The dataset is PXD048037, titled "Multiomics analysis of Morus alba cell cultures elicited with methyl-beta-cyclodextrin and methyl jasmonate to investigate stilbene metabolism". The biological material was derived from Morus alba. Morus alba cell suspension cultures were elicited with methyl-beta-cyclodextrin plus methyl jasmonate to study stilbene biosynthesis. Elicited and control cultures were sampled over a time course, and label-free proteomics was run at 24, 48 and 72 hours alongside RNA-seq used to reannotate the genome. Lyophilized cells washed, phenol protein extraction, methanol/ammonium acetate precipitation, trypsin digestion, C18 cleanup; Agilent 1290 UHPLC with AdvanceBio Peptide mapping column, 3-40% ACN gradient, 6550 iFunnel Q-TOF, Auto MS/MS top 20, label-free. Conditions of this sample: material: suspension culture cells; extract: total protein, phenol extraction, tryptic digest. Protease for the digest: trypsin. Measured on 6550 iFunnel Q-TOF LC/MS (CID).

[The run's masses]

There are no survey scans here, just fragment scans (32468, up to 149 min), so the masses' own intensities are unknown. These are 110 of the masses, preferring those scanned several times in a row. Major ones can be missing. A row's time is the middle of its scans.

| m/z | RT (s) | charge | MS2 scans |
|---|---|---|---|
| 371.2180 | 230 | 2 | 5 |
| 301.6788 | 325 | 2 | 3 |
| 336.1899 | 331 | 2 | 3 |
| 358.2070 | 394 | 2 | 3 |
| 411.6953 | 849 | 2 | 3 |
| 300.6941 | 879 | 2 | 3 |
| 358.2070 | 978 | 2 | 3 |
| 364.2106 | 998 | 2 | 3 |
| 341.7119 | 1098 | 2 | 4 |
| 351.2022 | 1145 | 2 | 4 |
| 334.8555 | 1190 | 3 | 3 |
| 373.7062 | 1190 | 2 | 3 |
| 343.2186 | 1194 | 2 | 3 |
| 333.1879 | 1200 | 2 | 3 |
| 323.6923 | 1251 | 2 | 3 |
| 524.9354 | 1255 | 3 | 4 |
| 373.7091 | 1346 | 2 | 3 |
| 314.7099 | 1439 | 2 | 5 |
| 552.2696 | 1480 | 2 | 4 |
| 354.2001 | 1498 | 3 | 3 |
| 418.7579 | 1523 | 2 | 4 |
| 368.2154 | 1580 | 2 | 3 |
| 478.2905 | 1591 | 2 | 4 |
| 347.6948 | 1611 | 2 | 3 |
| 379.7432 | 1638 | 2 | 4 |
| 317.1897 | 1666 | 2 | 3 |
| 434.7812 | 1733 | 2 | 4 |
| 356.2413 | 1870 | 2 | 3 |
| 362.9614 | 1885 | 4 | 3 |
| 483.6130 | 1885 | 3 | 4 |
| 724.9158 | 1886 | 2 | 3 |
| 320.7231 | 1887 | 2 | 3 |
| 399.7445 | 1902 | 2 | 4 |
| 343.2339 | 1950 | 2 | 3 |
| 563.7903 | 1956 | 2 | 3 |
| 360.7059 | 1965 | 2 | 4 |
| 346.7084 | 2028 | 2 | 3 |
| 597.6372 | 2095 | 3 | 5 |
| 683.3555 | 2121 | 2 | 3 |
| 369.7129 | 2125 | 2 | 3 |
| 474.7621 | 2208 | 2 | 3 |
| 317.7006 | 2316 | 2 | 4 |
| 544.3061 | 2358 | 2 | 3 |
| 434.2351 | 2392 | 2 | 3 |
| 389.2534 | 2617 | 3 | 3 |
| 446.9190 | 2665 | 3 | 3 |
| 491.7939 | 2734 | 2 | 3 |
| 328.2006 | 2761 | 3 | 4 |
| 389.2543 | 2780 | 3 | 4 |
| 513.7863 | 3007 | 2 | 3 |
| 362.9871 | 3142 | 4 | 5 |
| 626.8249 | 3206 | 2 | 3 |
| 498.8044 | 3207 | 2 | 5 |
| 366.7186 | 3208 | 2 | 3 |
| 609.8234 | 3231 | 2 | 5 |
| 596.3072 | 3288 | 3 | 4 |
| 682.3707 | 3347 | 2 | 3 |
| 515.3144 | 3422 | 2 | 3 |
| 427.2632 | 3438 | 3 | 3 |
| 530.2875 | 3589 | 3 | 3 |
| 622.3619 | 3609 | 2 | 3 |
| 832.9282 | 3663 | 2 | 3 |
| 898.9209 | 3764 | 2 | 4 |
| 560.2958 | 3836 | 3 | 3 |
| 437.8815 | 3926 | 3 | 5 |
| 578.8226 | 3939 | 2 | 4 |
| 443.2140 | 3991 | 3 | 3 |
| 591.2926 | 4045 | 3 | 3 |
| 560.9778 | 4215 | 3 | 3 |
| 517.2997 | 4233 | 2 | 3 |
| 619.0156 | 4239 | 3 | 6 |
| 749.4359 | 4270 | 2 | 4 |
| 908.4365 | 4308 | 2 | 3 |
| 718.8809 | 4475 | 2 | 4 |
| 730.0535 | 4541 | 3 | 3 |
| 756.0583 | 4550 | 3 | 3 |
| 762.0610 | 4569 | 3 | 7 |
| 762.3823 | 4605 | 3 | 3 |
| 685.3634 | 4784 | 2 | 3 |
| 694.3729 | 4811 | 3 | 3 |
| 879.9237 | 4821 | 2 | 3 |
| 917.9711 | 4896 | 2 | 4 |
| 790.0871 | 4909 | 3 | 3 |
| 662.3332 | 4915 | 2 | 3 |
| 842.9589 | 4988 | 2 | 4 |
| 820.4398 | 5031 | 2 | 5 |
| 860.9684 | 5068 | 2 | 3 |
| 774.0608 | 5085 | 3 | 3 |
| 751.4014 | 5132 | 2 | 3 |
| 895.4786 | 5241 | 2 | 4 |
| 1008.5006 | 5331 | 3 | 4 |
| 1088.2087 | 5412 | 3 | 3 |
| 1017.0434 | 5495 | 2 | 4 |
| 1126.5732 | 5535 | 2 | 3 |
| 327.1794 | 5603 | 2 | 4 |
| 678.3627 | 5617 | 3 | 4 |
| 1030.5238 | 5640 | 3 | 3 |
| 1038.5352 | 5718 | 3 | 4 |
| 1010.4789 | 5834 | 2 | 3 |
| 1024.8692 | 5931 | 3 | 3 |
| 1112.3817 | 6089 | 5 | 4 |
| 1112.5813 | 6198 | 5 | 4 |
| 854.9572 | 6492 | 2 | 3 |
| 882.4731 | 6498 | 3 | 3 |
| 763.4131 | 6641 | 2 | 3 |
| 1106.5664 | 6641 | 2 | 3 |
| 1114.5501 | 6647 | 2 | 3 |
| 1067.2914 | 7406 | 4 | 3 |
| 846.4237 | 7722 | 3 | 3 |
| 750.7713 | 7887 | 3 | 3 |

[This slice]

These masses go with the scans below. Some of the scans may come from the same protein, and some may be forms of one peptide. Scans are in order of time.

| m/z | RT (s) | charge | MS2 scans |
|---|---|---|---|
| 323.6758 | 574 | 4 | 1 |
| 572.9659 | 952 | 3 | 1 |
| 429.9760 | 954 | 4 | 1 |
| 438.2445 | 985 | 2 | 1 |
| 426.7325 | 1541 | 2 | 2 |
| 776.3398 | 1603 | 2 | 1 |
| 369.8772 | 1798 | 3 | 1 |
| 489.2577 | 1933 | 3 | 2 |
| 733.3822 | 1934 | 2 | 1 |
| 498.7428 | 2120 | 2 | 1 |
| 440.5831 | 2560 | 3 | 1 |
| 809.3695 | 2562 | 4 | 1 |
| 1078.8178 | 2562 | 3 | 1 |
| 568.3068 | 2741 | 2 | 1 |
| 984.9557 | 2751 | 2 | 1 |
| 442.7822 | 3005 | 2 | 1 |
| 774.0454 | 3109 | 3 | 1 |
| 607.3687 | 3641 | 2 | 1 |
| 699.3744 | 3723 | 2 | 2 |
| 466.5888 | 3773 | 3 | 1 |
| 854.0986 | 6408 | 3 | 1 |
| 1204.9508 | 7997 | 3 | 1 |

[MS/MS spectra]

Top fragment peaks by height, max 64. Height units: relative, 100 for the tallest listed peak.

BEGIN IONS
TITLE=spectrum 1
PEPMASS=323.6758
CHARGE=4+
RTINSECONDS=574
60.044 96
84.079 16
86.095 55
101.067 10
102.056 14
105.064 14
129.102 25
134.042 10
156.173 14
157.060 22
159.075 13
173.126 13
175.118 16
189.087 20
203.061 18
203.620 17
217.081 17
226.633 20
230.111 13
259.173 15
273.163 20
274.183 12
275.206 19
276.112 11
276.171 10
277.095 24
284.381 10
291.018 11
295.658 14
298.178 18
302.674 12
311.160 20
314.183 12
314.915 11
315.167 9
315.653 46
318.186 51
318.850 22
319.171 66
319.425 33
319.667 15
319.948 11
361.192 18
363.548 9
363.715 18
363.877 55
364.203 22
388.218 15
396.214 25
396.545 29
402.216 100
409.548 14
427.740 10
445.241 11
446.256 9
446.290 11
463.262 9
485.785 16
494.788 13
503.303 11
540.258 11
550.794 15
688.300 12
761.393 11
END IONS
Fragment ions:
m/z 60.044: a1+
m/z 86.095: imm L/I
m/z 102.056: imm E
m/z 129.102: y1-H2O+
m/z 259.173: y4++
m/z 275.206: y2+
m/z 319.171: precursor-H2O++++
m/z 319.425: precursor-H2O++++ isotope
m/z 363.877: y9+++
m/z 402.216: y10+++
m/z 485.785: y8-H2O++
m/z 494.788: y8++
m/z 761.393: y6+
Hits:
- SDTVKEDIEKK: 85%
- none of these: 15%
Protein: Ran-binding protein 1-b-like protein (L484_007590, W9RUR3, Morus notabilis)

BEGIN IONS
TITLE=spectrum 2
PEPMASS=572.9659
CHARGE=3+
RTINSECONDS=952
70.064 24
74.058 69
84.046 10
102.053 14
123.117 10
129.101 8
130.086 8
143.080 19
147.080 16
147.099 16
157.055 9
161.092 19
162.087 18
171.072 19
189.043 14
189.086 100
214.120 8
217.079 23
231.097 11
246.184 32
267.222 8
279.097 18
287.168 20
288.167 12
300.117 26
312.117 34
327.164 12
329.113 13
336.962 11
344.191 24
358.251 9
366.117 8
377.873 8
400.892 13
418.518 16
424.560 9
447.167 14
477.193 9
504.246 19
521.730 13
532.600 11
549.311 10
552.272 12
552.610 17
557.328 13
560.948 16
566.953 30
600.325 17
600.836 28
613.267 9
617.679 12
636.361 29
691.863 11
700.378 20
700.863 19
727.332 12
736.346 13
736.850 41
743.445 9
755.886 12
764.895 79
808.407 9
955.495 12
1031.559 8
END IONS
Fragment ions:
m/z 70.064: imm P
m/z 129.101: y1-H2O+
m/z 130.086: y1-NH3+
m/z 161.092: a2+
m/z 189.086: b2+
m/z 246.184: y2+
m/z 300.117: b3-H2O+
m/z 447.167: b4+
m/z 566.953: precursor-H2O+++
m/z 600.325: y11++
m/z 691.863: y13-NH3++
m/z 700.378: y13++
m/z 727.332: b14-H2O++
m/z 736.346: b14++
m/z 755.886: y14-H2O++
m/z 764.895: y14++
m/z 808.407: y15++
m/z 1031.559: y9+
Hits:
- TSEEAPAVAKEDKDVK: 90%
Protein: Ran-binding protein 1-b-like protein (L484_007590, W9RUR3, Morus notabilis)

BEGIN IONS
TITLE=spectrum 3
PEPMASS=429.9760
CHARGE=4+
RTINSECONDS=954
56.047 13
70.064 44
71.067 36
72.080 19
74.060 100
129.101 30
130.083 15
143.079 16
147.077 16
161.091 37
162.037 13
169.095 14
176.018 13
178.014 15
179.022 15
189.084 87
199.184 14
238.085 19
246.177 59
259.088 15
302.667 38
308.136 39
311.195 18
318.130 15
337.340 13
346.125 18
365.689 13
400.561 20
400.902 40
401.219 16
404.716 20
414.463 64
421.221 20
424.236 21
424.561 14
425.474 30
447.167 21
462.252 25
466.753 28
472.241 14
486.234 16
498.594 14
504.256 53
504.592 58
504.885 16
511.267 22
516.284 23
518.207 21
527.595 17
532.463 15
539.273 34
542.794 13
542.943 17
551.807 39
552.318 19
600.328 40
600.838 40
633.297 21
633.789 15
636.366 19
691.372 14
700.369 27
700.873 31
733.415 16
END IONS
Same neutral mass as scan 2, in a different charge state and at about the same time. Shared peaks include scan 2's b2+, b4+, y2+, y11++ and y13++.
Fragment ions:
m/z 70.064: imm P
m/z 72.080: imm V
m/z 74.060: y1++
m/z 129.101: y1-H2O+
m/z 130.083: y1-NH3+
m/z 161.091: a2+
m/z 169.095: internal AP
m/z 189.084: b2+
m/z 246.177: y2+
m/z 259.088: internal EE
m/z 302.667: y5++
m/z 318.130: b3+
m/z 400.561: y11+++
m/z 424.236: y12+++
m/z 425.474: precursor-H2O++++
m/z 447.167: b4+
m/z 466.753: y8++
m/z 516.284: y9++
m/z 518.207: b5+
m/z 539.273: y15+++
m/z 542.794: y10-H2O++
m/z 551.807: y10++
m/z 600.328: y11++
m/z 691.372: y13-H2O++
m/z 700.369: y13++
m/z 700.873: y13++ isotope
Hits:
- TSEEAPAVAKEDKDVK: 90%
Protein: Ran-binding protein 1-b-like protein (L484_007590, W9RUR3, Morus notabilis)

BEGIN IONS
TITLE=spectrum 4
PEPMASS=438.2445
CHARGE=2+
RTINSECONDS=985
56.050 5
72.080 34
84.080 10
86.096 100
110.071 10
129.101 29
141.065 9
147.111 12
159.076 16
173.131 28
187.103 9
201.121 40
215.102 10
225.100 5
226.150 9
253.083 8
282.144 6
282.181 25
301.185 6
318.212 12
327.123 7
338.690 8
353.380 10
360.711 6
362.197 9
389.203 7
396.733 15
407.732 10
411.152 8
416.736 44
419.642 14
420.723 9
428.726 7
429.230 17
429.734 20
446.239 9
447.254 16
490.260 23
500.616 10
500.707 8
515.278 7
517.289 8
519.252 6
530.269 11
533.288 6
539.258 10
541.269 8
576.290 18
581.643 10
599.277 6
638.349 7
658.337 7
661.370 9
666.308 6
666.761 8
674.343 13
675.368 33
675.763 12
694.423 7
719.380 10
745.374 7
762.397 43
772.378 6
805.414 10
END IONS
Fragment ions:
m/z 72.080: imm V
m/z 84.080: imm K-NH3
m/z 86.096: imm L/I
m/z 129.101: y1-H2O+
m/z 147.111: y1+
m/z 173.131: a2+
m/z 201.121: b2+
m/z 282.181: b3-H2O+
m/z 301.185: y2-NH3+
m/z 318.212: y2+
m/z 429.230: b4+
m/z 429.734: precursor-NH3++
m/z 447.254: y3+
m/z 576.290: y4+
m/z 658.337: y5-NH3+
m/z 675.368: y5+
m/z 745.374: y6-NH3+
m/z 762.397: y6+
Hits:
- LSVEEK(+43.01)K: 90%
Protein: Ran-binding protein 1-b-like protein (L484_007590, W9RUR3, Morus notabilis)

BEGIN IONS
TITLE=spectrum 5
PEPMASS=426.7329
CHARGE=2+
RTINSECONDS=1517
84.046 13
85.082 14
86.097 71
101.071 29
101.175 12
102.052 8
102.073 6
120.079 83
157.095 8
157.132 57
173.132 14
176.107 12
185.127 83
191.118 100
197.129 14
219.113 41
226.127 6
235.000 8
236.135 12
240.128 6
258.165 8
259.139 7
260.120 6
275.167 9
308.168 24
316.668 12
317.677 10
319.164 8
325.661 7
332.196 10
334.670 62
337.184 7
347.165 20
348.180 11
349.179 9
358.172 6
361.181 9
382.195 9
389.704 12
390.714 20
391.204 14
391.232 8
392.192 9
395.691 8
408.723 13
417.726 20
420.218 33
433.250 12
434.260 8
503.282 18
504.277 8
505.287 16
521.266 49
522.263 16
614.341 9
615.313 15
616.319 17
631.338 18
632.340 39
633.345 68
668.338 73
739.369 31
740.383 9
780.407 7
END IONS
Fragment ions:
m/z 86.097: imm L/I
m/z 120.079: imm F
m/z 157.132: a2+
m/z 185.127: b2+
m/z 191.118: internal AF-CO
m/z 219.113: internal AF
m/z 259.139: y2-NH3+
m/z 325.661: y6-H2O++
m/z 332.196: b3+
m/z 334.670: y6++
m/z 361.181: y7-H2O++
m/z 417.726: precursor-H2O++
m/z 420.218: y4+
m/z 521.266: y5+
m/z 668.338: y6+
m/z 739.369: y7+
Hits:
- LAFTGSTR: 95%
Protein: aldehyde dehydrogenase (NAD(+)) (L484_014994, W9RMT5, Morus notabilis)

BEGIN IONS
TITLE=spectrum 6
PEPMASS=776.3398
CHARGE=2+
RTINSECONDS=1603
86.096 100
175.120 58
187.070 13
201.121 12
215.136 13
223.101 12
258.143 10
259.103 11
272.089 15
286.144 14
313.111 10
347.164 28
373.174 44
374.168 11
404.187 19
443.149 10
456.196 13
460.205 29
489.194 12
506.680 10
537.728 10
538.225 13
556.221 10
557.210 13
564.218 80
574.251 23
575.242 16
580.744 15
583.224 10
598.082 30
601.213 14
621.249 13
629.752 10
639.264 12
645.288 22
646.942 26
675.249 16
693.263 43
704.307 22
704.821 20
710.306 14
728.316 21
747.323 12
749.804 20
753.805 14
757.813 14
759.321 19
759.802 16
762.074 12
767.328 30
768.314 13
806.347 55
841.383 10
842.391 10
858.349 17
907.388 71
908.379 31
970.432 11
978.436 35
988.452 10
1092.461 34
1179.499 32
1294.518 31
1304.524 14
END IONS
Fragment ions:
m/z 86.096: imm L/I
m/z 175.120: y1+
m/z 215.136: internal TL
m/z 258.143: b3+
m/z 347.164: y3+
m/z 373.174: b4+
m/z 374.168: internal SNAT
m/z 404.187: y4+
m/z 460.205: b5+
m/z 537.728: y10-H2O++
m/z 538.225: y10-NH3++
m/z 557.210: b6-NH3+
m/z 564.218: y5+
m/z 574.251: b6+
m/z 639.264: y12-NH3++
m/z 645.288: b7+
m/z 675.249: y6-H2O+
m/z 693.263: y6+
m/z 704.307: y13++
m/z 728.316: b8-H2O+
m/z 767.328: precursor-H2O++
m/z 806.347: y7+
m/z 842.391: b9-NH3+
m/z 907.388: y8+
m/z 970.432: b10-H2O+
m/z 978.436: y9+
m/z 988.452: b10+
m/z 1092.461: y10+
m/z 1179.499: y11+
m/z 1294.518: y12+
Hits:
- SGIDSNATLEC(+57.02)GGDR: 99%
Protein: aldehyde dehydrogenase (NAD(+)) (L484_014994, W9RMT5, Morus notabilis)

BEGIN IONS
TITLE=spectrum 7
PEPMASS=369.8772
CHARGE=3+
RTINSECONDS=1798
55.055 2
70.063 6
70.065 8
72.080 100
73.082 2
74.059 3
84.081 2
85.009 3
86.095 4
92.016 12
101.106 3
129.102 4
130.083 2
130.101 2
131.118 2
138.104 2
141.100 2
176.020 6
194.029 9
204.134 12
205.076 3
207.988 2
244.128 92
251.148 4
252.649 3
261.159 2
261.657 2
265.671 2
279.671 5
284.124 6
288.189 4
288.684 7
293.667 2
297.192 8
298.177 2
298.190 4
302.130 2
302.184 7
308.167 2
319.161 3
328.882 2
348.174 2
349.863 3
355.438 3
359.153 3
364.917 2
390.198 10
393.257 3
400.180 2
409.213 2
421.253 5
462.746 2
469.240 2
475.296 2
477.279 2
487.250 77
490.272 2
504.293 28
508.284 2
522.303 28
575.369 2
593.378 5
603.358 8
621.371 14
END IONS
Fragment ions:
m/z 70.065: imm P
m/z 72.080: imm V
m/z 73.082: imm V isotope
m/z 74.059: y1++
m/z 84.081: imm K-NH3
m/z 86.095: imm L/I
m/z 101.106: imm K
m/z 129.102: y1-H2O+
m/z 204.134: y2+
m/z 244.128: y5++
m/z 251.148: b2+
m/z 252.649: b5-H2O++
m/z 261.657: b5++
m/z 284.124: internal PAD
m/z 293.667: y6++
m/z 298.177: internal TVP
m/z 302.130: y3-NH3+
m/z 302.184: b6-H2O++
m/z 308.167: b3+
m/z 319.161: y3+
m/z 390.198: y4+
m/z 393.257: a4+
m/z 421.253: b4+
m/z 469.240: y5-H2O+
m/z 487.250: y5+
m/z 504.293: b5-H2O+
m/z 522.303: b5+
m/z 593.378: a6+
m/z 603.358: b6-H2O+
m/z 621.371: b6+
Hits:
- IHGLTVPADGK: 99%
Protein: aldehyde dehydrogenase (NAD(+)) (L484_014994, W9RMT5, Morus notabilis)

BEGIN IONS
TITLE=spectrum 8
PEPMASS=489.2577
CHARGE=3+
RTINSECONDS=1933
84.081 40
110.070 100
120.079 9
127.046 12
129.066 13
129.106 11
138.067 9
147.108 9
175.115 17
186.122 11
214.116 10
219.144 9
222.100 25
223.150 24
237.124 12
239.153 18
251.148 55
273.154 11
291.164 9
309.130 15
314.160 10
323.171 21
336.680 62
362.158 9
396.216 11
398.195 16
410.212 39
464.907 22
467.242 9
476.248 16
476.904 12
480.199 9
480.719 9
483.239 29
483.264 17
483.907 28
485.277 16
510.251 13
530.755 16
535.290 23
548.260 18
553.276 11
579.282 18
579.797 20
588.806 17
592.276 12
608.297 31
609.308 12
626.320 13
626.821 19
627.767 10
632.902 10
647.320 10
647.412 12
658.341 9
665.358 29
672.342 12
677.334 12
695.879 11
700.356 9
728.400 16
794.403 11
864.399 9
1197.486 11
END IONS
Fragment ions:
m/z 84.081: imm K-NH3
m/z 110.070: imm H
m/z 120.079: imm F
m/z 186.122: y2-H2O+
m/z 223.150: a2+
m/z 251.148: b2+
m/z 273.154: y3-H2O+
m/z 291.164: y3+
m/z 309.130: internal NGH
m/z 336.680: b6++
m/z 410.212: b7++
m/z 483.239: precursor-H2O+++
m/z 535.290: b5+
m/z 548.260: y6+
m/z 579.282: b11-H2O++
m/z 608.297: y12++
m/z 647.320: y7+
m/z 672.342: b6+
m/z 794.403: y8+
Hits:
- HLINGHFVDAASGK: 90%
Protein: aldehyde dehydrogenase (NAD(+)) (L484_014994, W9RMT5, Morus notabilis)

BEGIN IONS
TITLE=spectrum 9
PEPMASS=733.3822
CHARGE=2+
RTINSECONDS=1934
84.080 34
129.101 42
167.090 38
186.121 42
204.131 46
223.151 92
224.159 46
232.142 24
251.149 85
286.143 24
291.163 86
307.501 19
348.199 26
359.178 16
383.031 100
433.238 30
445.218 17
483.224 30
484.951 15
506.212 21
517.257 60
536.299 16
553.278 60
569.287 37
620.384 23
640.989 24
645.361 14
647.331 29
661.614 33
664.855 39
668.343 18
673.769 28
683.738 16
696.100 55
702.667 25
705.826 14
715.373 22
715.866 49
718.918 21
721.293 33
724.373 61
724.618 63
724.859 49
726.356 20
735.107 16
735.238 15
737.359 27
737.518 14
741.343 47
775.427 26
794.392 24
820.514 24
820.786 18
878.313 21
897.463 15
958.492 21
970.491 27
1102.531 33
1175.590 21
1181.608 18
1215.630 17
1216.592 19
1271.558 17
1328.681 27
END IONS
The same neutral mass as scan 8, in a different charge state and at about the same time. The peaks in common include that scan's b2+, y3+, y7+ and y8+.
Fragment ions:
m/z 84.080: imm K-NH3
m/z 129.101: y1-H2O+
m/z 186.121: y2-H2O+
m/z 204.131: y2+
m/z 223.151: a2+
m/z 251.149: b2+
m/z 291.163: y3+
m/z 433.238: y5+
m/z 517.257: b9++
m/z 647.331: y7+
m/z 664.855: y13++
m/z 724.373: precursor-H2O++
m/z 724.859: precursor-NH3++
m/z 794.392: y8+
m/z 970.491: y10-H2O+
m/z 1102.531: y11+
m/z 1175.590: b11+
m/z 1215.630: y12+
m/z 1328.681: y13+
Hits:
- HLINGHFVDAASGK: 99%
Protein: aldehyde dehydrogenase (NAD(+)) (L484_014994, W9RMT5, Morus notabilis)

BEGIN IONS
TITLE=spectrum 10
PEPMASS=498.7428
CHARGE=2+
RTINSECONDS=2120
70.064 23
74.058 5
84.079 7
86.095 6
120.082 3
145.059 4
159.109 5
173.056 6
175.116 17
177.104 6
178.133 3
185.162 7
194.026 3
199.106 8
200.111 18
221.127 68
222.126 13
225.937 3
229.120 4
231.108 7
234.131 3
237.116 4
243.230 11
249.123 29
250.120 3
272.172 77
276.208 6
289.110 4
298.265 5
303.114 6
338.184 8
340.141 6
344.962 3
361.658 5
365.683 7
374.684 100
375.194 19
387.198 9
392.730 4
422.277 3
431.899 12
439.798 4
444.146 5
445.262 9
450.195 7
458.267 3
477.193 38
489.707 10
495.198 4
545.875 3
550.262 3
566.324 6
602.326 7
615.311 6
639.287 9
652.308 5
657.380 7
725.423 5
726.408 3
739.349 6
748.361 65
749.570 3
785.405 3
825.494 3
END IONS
Fragment ions:
m/z 70.064: imm P
m/z 120.082: imm F
m/z 175.116: y1+
m/z 199.106: internal PT
m/z 221.127: a2+
m/z 249.123: b2+
m/z 272.172: y2+
m/z 365.683: y6-H2O++
m/z 374.684: y6++
m/z 387.198: y3+
m/z 477.193: internal PTYD
m/z 550.262: y4+
m/z 748.361: y6+
Hits:
- TFPTYDPR: 98%
Protein: aldehyde dehydrogenase (NAD(+)) (L484_014994, W9RMT5, Morus notabilis)

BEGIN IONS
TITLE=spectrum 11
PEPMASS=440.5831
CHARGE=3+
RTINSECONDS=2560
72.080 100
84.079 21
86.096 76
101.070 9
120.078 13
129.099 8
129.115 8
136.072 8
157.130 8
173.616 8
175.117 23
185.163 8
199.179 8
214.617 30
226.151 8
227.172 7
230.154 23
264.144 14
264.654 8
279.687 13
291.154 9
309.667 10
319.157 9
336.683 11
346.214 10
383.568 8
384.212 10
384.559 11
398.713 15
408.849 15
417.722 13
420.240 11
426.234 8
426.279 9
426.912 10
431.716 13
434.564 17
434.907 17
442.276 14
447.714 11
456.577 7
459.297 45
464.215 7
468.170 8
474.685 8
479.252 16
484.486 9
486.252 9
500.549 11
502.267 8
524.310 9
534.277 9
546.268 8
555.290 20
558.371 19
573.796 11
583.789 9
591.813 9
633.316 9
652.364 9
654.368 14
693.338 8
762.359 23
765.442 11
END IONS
Fragment ions:
m/z 72.080: imm V
m/z 84.079: imm K-NH3
m/z 86.096: imm L/I
m/z 120.078: imm F
m/z 173.616: y2++
m/z 175.117: y1+
m/z 230.154: y3++
m/z 279.687: y4++
m/z 346.214: y2+
m/z 434.907: precursor-NH3+++
m/z 442.276: y3-NH3+
m/z 459.297: y3+
m/z 479.252: b8-NH3++
m/z 486.252: internal KEID
m/z 558.371: y4+
m/z 633.316: b5+
m/z 762.359: b6+
Hits:
- FKEIDEVIK(+43.01)R: 90%
Protein: aldehyde dehydrogenase (NAD(+)) (L484_014994, W9RMT5, Morus notabilis)

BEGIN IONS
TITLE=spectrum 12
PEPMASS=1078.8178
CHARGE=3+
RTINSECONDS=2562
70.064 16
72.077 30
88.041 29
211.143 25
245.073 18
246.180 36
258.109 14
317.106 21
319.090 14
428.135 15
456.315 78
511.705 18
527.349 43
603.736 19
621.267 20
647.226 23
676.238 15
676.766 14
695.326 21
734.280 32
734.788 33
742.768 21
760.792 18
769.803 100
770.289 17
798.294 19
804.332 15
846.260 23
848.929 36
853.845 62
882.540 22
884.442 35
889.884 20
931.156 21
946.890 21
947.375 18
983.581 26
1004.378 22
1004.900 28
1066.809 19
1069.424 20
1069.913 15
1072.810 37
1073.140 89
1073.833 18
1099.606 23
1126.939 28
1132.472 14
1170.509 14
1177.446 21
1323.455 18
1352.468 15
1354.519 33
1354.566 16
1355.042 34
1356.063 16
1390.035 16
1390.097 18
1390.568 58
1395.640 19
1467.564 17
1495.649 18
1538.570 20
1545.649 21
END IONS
Fragment ions:
m/z 70.064: imm P
m/z 211.143: internal PI
m/z 246.180: y2+
m/z 258.109: internal AAD
m/z 317.106: internal SND
m/z 428.135: b4-H2O+
m/z 456.315: y4+
m/z 527.349: y5+
m/z 603.736: b10-NH3++
m/z 676.766: b11++
m/z 734.280: b12++
m/z 734.788: b12++ isotope
m/z 760.792: b13-H2O++
m/z 769.803: b13++
m/z 848.929: y17++
m/z 853.845: b15++
m/z 882.540: y9+
m/z 884.442: y18++
m/z 946.890: b17++
m/z 983.581: y10+
m/z 1004.378: b18++
m/z 1072.810: precursor-H2O+++
m/z 1073.140: precursor-NH3+++
m/z 1354.566: b25++
m/z 1467.564: b12+
m/z 1538.570: b13+
Hits:
- (+42.01)-SSNDPEHREEEDAPAADDEDTGAQVAPIVK: 90%
Protein: Ran-binding protein 1-b-like protein (L484_007590, W9RUR3, Morus notabilis)

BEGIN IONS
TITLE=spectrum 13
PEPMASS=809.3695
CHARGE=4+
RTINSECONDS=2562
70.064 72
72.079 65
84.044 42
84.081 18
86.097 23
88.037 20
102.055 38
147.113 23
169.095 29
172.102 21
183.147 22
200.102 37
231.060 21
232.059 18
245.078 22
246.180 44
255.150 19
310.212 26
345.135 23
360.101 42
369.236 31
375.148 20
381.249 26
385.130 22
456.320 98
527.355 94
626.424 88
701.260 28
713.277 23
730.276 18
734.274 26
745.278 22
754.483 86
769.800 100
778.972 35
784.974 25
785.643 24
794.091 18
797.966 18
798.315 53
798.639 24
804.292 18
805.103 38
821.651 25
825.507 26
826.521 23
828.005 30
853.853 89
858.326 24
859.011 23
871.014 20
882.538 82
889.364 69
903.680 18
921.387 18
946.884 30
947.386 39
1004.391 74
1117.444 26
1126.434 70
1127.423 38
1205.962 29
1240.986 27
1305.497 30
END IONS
Same neutral mass as scan 12, in a different charge state and at about the same time. Shared peaks include that scan's b13++, b15++, b17++, b18++, y2+, y4+, y5+ and y9+.
Fragment ions:
m/z 70.064: imm P
m/z 72.079: imm V
m/z 84.044: imm E-H2O
m/z 84.081: imm K-NH3
m/z 86.097: imm L/I
m/z 102.055: a1+
m/z 147.113: y1+
m/z 200.102: internal AQ
m/z 231.060: internal DD
m/z 245.078: internal ED
m/z 246.180: y2+
m/z 310.212: internal PIV
m/z 360.101: internal DDE
m/z 369.236: y7-NH3++
m/z 381.249: internal VAPI
m/z 456.320: y4+
m/z 527.355: y5+
m/z 626.424: y6+
m/z 734.274: b12++
m/z 754.483: y7+
m/z 769.800: b13++
m/z 784.974: b21+++
m/z 805.103: precursor-NH3++++
m/z 825.507: y8+
m/z 853.853: b15++
m/z 882.538: y9+
m/z 889.364: b16++
m/z 946.884: b17++
m/z 947.386: b8-H2O+
m/z 1004.391: b18++
m/z 1117.444: b20-H2O++
m/z 1126.434: b20++
m/z 1240.986: b23++
Hits:
- (+42.01)-SSNDPEHREEEDAPAADDEDTGAQVAPIVK: 90%
Protein: Ran-binding protein 1-b-like protein (L484_007590, W9RUR3, Morus notabilis)

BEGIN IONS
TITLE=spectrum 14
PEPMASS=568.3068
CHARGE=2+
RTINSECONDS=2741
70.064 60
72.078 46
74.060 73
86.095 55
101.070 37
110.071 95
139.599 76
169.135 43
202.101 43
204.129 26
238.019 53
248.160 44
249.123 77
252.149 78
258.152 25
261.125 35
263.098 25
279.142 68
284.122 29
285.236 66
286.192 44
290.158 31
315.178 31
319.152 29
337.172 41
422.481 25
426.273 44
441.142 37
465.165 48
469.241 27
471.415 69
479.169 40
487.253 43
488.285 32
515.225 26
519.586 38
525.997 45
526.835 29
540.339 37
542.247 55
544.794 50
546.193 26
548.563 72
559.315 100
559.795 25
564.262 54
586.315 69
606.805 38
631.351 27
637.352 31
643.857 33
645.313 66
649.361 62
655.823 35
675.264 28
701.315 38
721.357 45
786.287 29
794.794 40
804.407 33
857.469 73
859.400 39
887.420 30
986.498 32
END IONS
Fragment ions: -
Hits: unknown

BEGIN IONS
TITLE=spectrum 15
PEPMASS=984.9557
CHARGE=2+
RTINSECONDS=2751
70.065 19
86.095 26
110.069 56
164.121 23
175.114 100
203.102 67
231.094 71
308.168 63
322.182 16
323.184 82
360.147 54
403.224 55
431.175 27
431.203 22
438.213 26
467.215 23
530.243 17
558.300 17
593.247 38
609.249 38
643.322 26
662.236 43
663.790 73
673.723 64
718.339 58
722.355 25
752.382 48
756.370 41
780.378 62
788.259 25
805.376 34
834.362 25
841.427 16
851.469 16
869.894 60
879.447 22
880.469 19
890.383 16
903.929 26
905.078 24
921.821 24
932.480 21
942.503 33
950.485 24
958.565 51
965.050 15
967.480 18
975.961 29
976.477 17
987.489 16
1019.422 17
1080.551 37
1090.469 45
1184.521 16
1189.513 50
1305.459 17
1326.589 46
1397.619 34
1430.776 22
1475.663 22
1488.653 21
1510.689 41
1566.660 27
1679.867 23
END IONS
Fragment ions:
m/z 86.095: imm L/I
m/z 110.069: imm H
m/z 175.114: y1+
m/z 203.102: a2+
m/z 231.094: b2+
m/z 308.168: internal AHV
m/z 322.182: internal IAH
m/z 360.147: b3+
m/z 403.224: y3+
m/z 643.322: b6+
m/z 663.790: y12++
m/z 718.339: y6+
m/z 752.382: a7+
m/z 780.378: b7+
m/z 805.376: y15++
m/z 869.894: y16++
m/z 879.447: b8+
m/z 890.383: y8+
m/z 932.480: b9-H2O+
m/z 950.485: b9+
m/z 975.961: precursor-H2O++
m/z 1019.422: y9+
m/z 1090.469: y10+
m/z 1189.513: y11+
m/z 1326.589: y12+
m/z 1397.619: y13+
m/z 1510.689: y14+
m/z 1566.660: b15+
Hits:
- TEEVIAHVAEGDAEDIN(+0.98)R: 98%
Protein: aldehyde dehydrogenase (NAD(+)) (L484_014994, W9RMT5, Morus notabilis)

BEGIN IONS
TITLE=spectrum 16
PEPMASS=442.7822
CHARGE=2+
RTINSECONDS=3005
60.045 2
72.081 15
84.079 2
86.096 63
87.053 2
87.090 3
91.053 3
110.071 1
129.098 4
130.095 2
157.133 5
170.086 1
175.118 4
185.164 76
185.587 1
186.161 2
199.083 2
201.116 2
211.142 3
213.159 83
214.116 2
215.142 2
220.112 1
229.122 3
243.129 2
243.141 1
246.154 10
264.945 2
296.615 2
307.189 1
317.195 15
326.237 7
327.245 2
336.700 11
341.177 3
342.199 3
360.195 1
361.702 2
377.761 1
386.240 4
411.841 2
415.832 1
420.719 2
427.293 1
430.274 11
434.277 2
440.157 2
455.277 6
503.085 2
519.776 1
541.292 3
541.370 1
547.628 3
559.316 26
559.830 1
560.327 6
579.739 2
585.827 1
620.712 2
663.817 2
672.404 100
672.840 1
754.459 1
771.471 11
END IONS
Fragment ions:
m/z 72.081: imm V
m/z 86.096: imm L/I
m/z 175.118: y1+
m/z 185.164: a2+
m/z 213.159: b2+
m/z 246.154: y2+
m/z 317.195: y3+
m/z 326.237: b3+
m/z 336.700: y6++
m/z 342.199: internal VLE
m/z 386.240: y7++
m/z 430.274: y4+
m/z 455.277: b4+
m/z 559.316: y5+
m/z 672.404: y6+
m/z 771.471: y7+
Hits:
- IVLELAAR: 99%
Protein: aldehyde dehydrogenase (NAD(+)) (L484_014994, W9RMT5, Morus notabilis)

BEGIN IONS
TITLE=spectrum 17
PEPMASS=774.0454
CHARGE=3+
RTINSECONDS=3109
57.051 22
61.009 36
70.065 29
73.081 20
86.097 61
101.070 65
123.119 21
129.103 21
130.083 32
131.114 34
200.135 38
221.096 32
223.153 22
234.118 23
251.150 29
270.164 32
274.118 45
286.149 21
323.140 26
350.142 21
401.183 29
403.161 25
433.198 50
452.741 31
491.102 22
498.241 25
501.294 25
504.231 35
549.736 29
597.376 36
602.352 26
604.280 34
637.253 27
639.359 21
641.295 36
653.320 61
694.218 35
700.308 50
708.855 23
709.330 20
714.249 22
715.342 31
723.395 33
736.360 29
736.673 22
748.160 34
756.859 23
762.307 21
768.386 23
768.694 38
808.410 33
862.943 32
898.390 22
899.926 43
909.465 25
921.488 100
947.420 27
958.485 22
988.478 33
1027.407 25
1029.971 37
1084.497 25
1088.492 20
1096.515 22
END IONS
Fragment ions:
m/z 70.065: imm P
m/z 86.097: imm L/I
m/z 101.070: imm Q
m/z 129.103: y1-H2O+
m/z 130.083: y1-NH3+
m/z 274.118: b2+
m/z 403.161: internal PSMS
m/z 433.198: y4+
m/z 452.741: b8-NH3++
m/z 504.231: y5+
m/z 641.295: y6+
m/z 653.320: b12-H2O++
m/z 700.308: y13++
m/z 709.330: b6+
m/z 756.859: y14++
m/z 808.410: b7+
m/z 862.943: y16++
m/z 898.390: y8+
m/z 899.926: b16-H2O++
m/z 921.488: b8+
m/z 988.478: y18++
m/z 1029.971: b19++
m/z 1084.497: y10+
Hits:
- IC(+57.02)ANHLVLPSMSVQEHAGNDK: 90%
Protein: Ran-binding protein 1-b-like protein (L484_007590, W9RUR3, Morus notabilis)

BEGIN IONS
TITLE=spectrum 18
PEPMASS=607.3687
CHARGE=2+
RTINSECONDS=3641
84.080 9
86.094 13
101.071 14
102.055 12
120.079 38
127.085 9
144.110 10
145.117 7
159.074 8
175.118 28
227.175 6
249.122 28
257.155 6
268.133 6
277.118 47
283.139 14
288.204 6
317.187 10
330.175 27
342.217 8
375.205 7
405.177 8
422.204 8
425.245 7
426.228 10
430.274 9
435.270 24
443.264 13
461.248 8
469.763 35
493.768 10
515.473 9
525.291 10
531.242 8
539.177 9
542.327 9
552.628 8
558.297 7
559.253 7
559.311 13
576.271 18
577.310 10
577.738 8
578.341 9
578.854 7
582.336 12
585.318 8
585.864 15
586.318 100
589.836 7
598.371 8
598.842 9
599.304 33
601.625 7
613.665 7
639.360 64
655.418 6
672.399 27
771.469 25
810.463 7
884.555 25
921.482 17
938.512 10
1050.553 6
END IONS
Against scan 16, the neutral mass is about 329.17 Da heavier. Recurring here: that scan's y1+, y3+, y4+, y5+, y6+ and y7+. Shifted by that mass: scan 16's b2+ to 542.327 (b5+ here), b3+ to 655.418 (b6+ here).
Fragment ions:
m/z 86.094: imm L/I
m/z 102.055: imm E
m/z 159.074: b2+
m/z 175.118: y1+
m/z 317.187: y3+
m/z 330.175: b3+
m/z 425.245: b4-H2O+
m/z 426.228: b4-NH3+
m/z 430.274: y4+
m/z 443.264: b4+
m/z 525.291: b5-NH3+
m/z 542.327: b5+
m/z 559.311: y5+
m/z 598.371: precursor-H2O++
m/z 598.842: precursor-NH3++
m/z 655.418: b6+
m/z 672.399: y6+
m/z 771.469: y7+
m/z 884.555: y8+
Hits:
- TGK(+43.01)IVLELAAR: 80%
- (+43.01)-TGKIVLELAAR: 5%
Protein: aldehyde dehydrogenase (NAD(+)) (L484_014994, W9RMT5, Morus notabilis)

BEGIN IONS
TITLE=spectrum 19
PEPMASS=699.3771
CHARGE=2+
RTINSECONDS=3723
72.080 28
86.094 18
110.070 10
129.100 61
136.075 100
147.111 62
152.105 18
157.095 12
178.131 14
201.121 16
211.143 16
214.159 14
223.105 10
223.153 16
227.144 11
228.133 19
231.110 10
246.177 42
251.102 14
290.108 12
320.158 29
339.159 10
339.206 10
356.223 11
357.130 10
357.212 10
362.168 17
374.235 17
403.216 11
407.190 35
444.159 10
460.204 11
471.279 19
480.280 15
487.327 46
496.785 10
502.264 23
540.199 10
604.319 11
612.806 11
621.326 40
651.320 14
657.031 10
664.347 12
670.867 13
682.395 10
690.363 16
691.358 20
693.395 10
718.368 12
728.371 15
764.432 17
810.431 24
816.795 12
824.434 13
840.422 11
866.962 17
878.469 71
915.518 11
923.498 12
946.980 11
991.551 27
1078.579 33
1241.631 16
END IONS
Fragment ions:
m/z 72.080: imm V
m/z 86.094: imm L/I
m/z 129.100: a2+
m/z 136.075: imm Y
m/z 147.111: y1+
m/z 157.095: b2+
m/z 201.121: internal SL
m/z 223.105: internal YS-CO
m/z 228.133: internal LN
m/z 246.177: y2+
m/z 251.102: internal YS
m/z 320.158: b3+
m/z 357.212: y3-NH3+
m/z 374.235: y3+
m/z 407.190: b4+
m/z 487.327: y4+
m/z 502.264: b5-H2O+
m/z 612.806: y10-NH3++
m/z 621.326: y10++
m/z 670.867: y11++
m/z 690.363: precursor-H2O++
m/z 764.432: y6+
m/z 878.469: y7+
m/z 991.551: y8+
m/z 1078.579: y9+
m/z 1241.631: y10+
Hits:
- GVYSLNNYLQVK: 99%
Protein: aldehyde dehydrogenase (NAD(+)) (L484_014994, W9RMT5, Morus notabilis)

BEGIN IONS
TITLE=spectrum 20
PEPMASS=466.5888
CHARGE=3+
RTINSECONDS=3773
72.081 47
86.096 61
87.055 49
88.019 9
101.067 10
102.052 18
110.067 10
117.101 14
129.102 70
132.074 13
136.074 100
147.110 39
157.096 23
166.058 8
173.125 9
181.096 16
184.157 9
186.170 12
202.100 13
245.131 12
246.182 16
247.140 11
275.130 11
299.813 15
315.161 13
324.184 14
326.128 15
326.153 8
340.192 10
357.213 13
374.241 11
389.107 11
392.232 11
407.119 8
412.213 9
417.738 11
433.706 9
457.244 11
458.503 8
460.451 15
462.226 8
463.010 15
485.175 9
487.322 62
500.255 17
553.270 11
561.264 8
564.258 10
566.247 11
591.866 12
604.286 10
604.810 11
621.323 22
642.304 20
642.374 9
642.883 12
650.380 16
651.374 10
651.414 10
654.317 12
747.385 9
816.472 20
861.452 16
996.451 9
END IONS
Same neutral mass as scan 19, at another charge. Recurring here: that scan's b2+, y1+, y2+, y3+, y4+ and y10++.
Fragment ions:
m/z 72.081: imm V
m/z 86.096: imm L/I
m/z 87.055: imm N
m/z 129.102: a2+
m/z 136.074: imm Y
m/z 147.110: y1+
m/z 157.096: b2+
m/z 246.182: y2+
m/z 315.161: internal SLN
m/z 357.213: y3-NH3+
m/z 374.241: y3+
m/z 487.322: y4+
m/z 621.323: y10++
m/z 650.380: y5+
m/z 747.385: y6-NH3+
m/z 861.452: y7-NH3+
Hits:
- GVYSLNNYLQVK: 99%
Protein: aldehyde dehydrogenase (NAD(+)) (L484_014994, W9RMT5, Morus notabilis)

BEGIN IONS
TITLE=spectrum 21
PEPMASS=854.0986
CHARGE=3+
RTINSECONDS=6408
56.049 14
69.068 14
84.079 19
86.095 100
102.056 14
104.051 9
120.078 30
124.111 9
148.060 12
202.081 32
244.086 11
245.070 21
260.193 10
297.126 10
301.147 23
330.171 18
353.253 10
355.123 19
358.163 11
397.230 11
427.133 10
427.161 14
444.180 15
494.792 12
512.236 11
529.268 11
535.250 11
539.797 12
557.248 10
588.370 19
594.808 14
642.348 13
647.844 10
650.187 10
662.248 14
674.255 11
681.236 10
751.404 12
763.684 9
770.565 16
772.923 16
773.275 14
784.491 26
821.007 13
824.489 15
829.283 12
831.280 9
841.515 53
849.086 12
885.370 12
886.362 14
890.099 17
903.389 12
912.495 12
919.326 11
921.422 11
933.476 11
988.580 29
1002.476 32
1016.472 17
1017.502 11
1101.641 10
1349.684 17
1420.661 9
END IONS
Fragment ions:
m/z 84.079: imm K-NH3
m/z 86.095: imm L/I
m/z 102.056: imm E
m/z 104.051: imm M
m/z 120.078: imm F
m/z 202.081: b2+
m/z 260.193: y2+
m/z 301.147: b3+
m/z 358.163: internal DEI
m/z 494.792: y9++
m/z 588.370: y5+
m/z 772.923: y14++
m/z 773.275: b7-NH3+
m/z 784.491: y7+
m/z 824.489: y8-NH3+
m/z 841.515: y8+
m/z 885.370: b8-H2O+
m/z 886.362: b8-NH3+
m/z 903.389: b8+
m/z 988.580: y9+
m/z 1016.472: b9+
Hits:
- SNVQDDMLIAQDEIFGPVQSILK: 90%
Protein: aldehyde dehydrogenase (NAD(+)) (L484_014994, W9RMT5, Morus notabilis)

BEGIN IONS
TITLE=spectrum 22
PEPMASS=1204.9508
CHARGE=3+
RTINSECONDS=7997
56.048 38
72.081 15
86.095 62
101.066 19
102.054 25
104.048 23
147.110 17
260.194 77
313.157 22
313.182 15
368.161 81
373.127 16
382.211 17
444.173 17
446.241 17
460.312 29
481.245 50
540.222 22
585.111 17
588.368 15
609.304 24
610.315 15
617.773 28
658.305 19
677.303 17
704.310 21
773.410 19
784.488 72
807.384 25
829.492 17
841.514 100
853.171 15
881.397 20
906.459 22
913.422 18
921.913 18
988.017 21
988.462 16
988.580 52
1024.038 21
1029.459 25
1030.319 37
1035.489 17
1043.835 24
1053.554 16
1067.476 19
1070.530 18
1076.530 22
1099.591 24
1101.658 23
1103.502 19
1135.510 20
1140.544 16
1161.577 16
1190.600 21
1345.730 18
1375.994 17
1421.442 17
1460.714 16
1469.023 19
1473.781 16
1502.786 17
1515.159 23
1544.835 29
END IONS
Against scan 21, this peptide measures about 1052.56 Da heavier. Recurring here: that scan's y2+, y5+, y7+, y8+ and y9+.
Fragment ions:
m/z 72.081: imm V
m/z 86.095: imm L/I
m/z 102.054: imm E
m/z 147.110: y1+
m/z 260.194: y2+
m/z 368.161: b3+
m/z 444.173: internal AQDE
m/z 460.312: y4+
m/z 481.245: b4+
m/z 588.368: y5+
m/z 609.304: b5+
m/z 784.488: y7+
m/z 841.514: y8+
m/z 906.459: b8+
m/z 988.580: y9+
m/z 1053.554: b9+
m/z 1101.658: y10+
m/z 1345.730: y12+
m/z 1473.781: y13+
m/z 1502.786: y27++
m/z 1544.835: y14+
Hits:
- GYFIQPTVFSNVQDDMLIAQDEIFGPVQSILK: 99%
Protein: aldehyde dehydrogenase (NAD(+)) (L484_014994, W9RMT5, Morus notabilis)

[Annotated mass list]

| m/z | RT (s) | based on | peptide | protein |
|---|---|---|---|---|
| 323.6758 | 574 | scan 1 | SDTVKEDIEKK | Ran-binding protein 1-b-like protein (W9RUR3) |
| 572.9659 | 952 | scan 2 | TSEEAPAVAKEDKDVK | Ran-binding protein 1-b-like protein (W9RUR3) |
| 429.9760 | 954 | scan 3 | TSEEAPAVAKEDKDVK | Ran-binding protein 1-b-like protein (W9RUR3) |
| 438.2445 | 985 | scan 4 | LSVEEK(+43.01)K | Ran-binding protein 1-b-like protein (W9RUR3) |
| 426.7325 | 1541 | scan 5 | LAFTGSTR | aldehyde dehydrogenase (NAD(+)) (W9RMT5) |
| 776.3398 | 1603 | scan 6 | SGIDSNATLEC(+57.02)GGDR | aldehyde dehydrogenase (NAD(+)) (W9RMT5) |
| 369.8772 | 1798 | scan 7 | IHGLTVPADGK | aldehyde dehydrogenase (NAD(+)) (W9RMT5) |
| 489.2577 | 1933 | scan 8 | HLINGHFVDAASGK | aldehyde dehydrogenase (NAD(+)) (W9RMT5) |
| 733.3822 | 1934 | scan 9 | HLINGHFVDAASGK | aldehyde dehydrogenase (NAD(+)) (W9RMT5) |
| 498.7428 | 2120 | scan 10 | TFPTYDPR | aldehyde dehydrogenase (NAD(+)) (W9RMT5) |
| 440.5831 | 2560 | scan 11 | FKEIDEVIK(+43.01)R | aldehyde dehydrogenase (NAD(+)) (W9RMT5) |
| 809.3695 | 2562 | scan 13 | (+42.01)-SSNDPEHREEEDAPAADDEDTGAQVAPIVK | Ran-binding protein 1-b-like protein (W9RUR3) |
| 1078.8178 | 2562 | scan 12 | (+42.01)-SSNDPEHREEEDAPAADDEDTGAQVAPIVK | Ran-binding protein 1-b-like protein (W9RUR3) |
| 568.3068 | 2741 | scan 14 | unassigned | - |
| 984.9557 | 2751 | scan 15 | TEEVIAHVAEGDAEDIN(+0.98)R | aldehyde dehydrogenase (NAD(+)) (W9RMT5) |
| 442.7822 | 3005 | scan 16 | IVLELAAR | aldehyde dehydrogenase (NAD(+)) (W9RMT5) |
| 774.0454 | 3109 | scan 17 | IC(+57.02)ANHLVLPSMSVQEHAGNDK | Ran-binding protein 1-b-like protein (W9RUR3) |
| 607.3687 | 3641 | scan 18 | TGK(+43.01)IVLELAAR (site uncertain) | aldehyde dehydrogenase (NAD(+)) (W9RMT5) |
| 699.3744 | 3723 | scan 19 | GVYSLNNYLQVK | aldehyde dehydrogenase (NAD(+)) (W9RMT5) |
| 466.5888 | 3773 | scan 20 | GVYSLNNYLQVK | aldehyde dehydrogenase (NAD(+)) (W9RMT5) |
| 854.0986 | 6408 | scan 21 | SNVQDDMLIAQDEIFGPVQSILK | aldehyde dehydrogenase (NAD(+)) (W9RMT5) |
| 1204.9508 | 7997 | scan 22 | GYFIQPTVFSNVQDDMLIAQDEIFGPVQSILK | aldehyde dehydrogenase (NAD(+)) (W9RMT5) |

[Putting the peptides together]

- Scans 1, 2, 3, 4, 12, 13 and 17: 5 peptides of Ran-binding protein 1-b-like protein (L484_007590, W9RUR3, Morus notabilis). These scans cover residues 2-31, 95-115, 177-183 and 188-214 of its 222 residues.
- Scans 5, 6, 7, 8, 9, 10, 11, 15, 16, 18, 19, 20, 21 and 22: 12 peptides of aldehyde dehydrogenase (NAD(+)) (L484_014994, W9RMT5, Morus notabilis). These scans cover residues 68-107, 184-194, 286-304, 404-418, 423-464 and 523-534 of its 546 residues.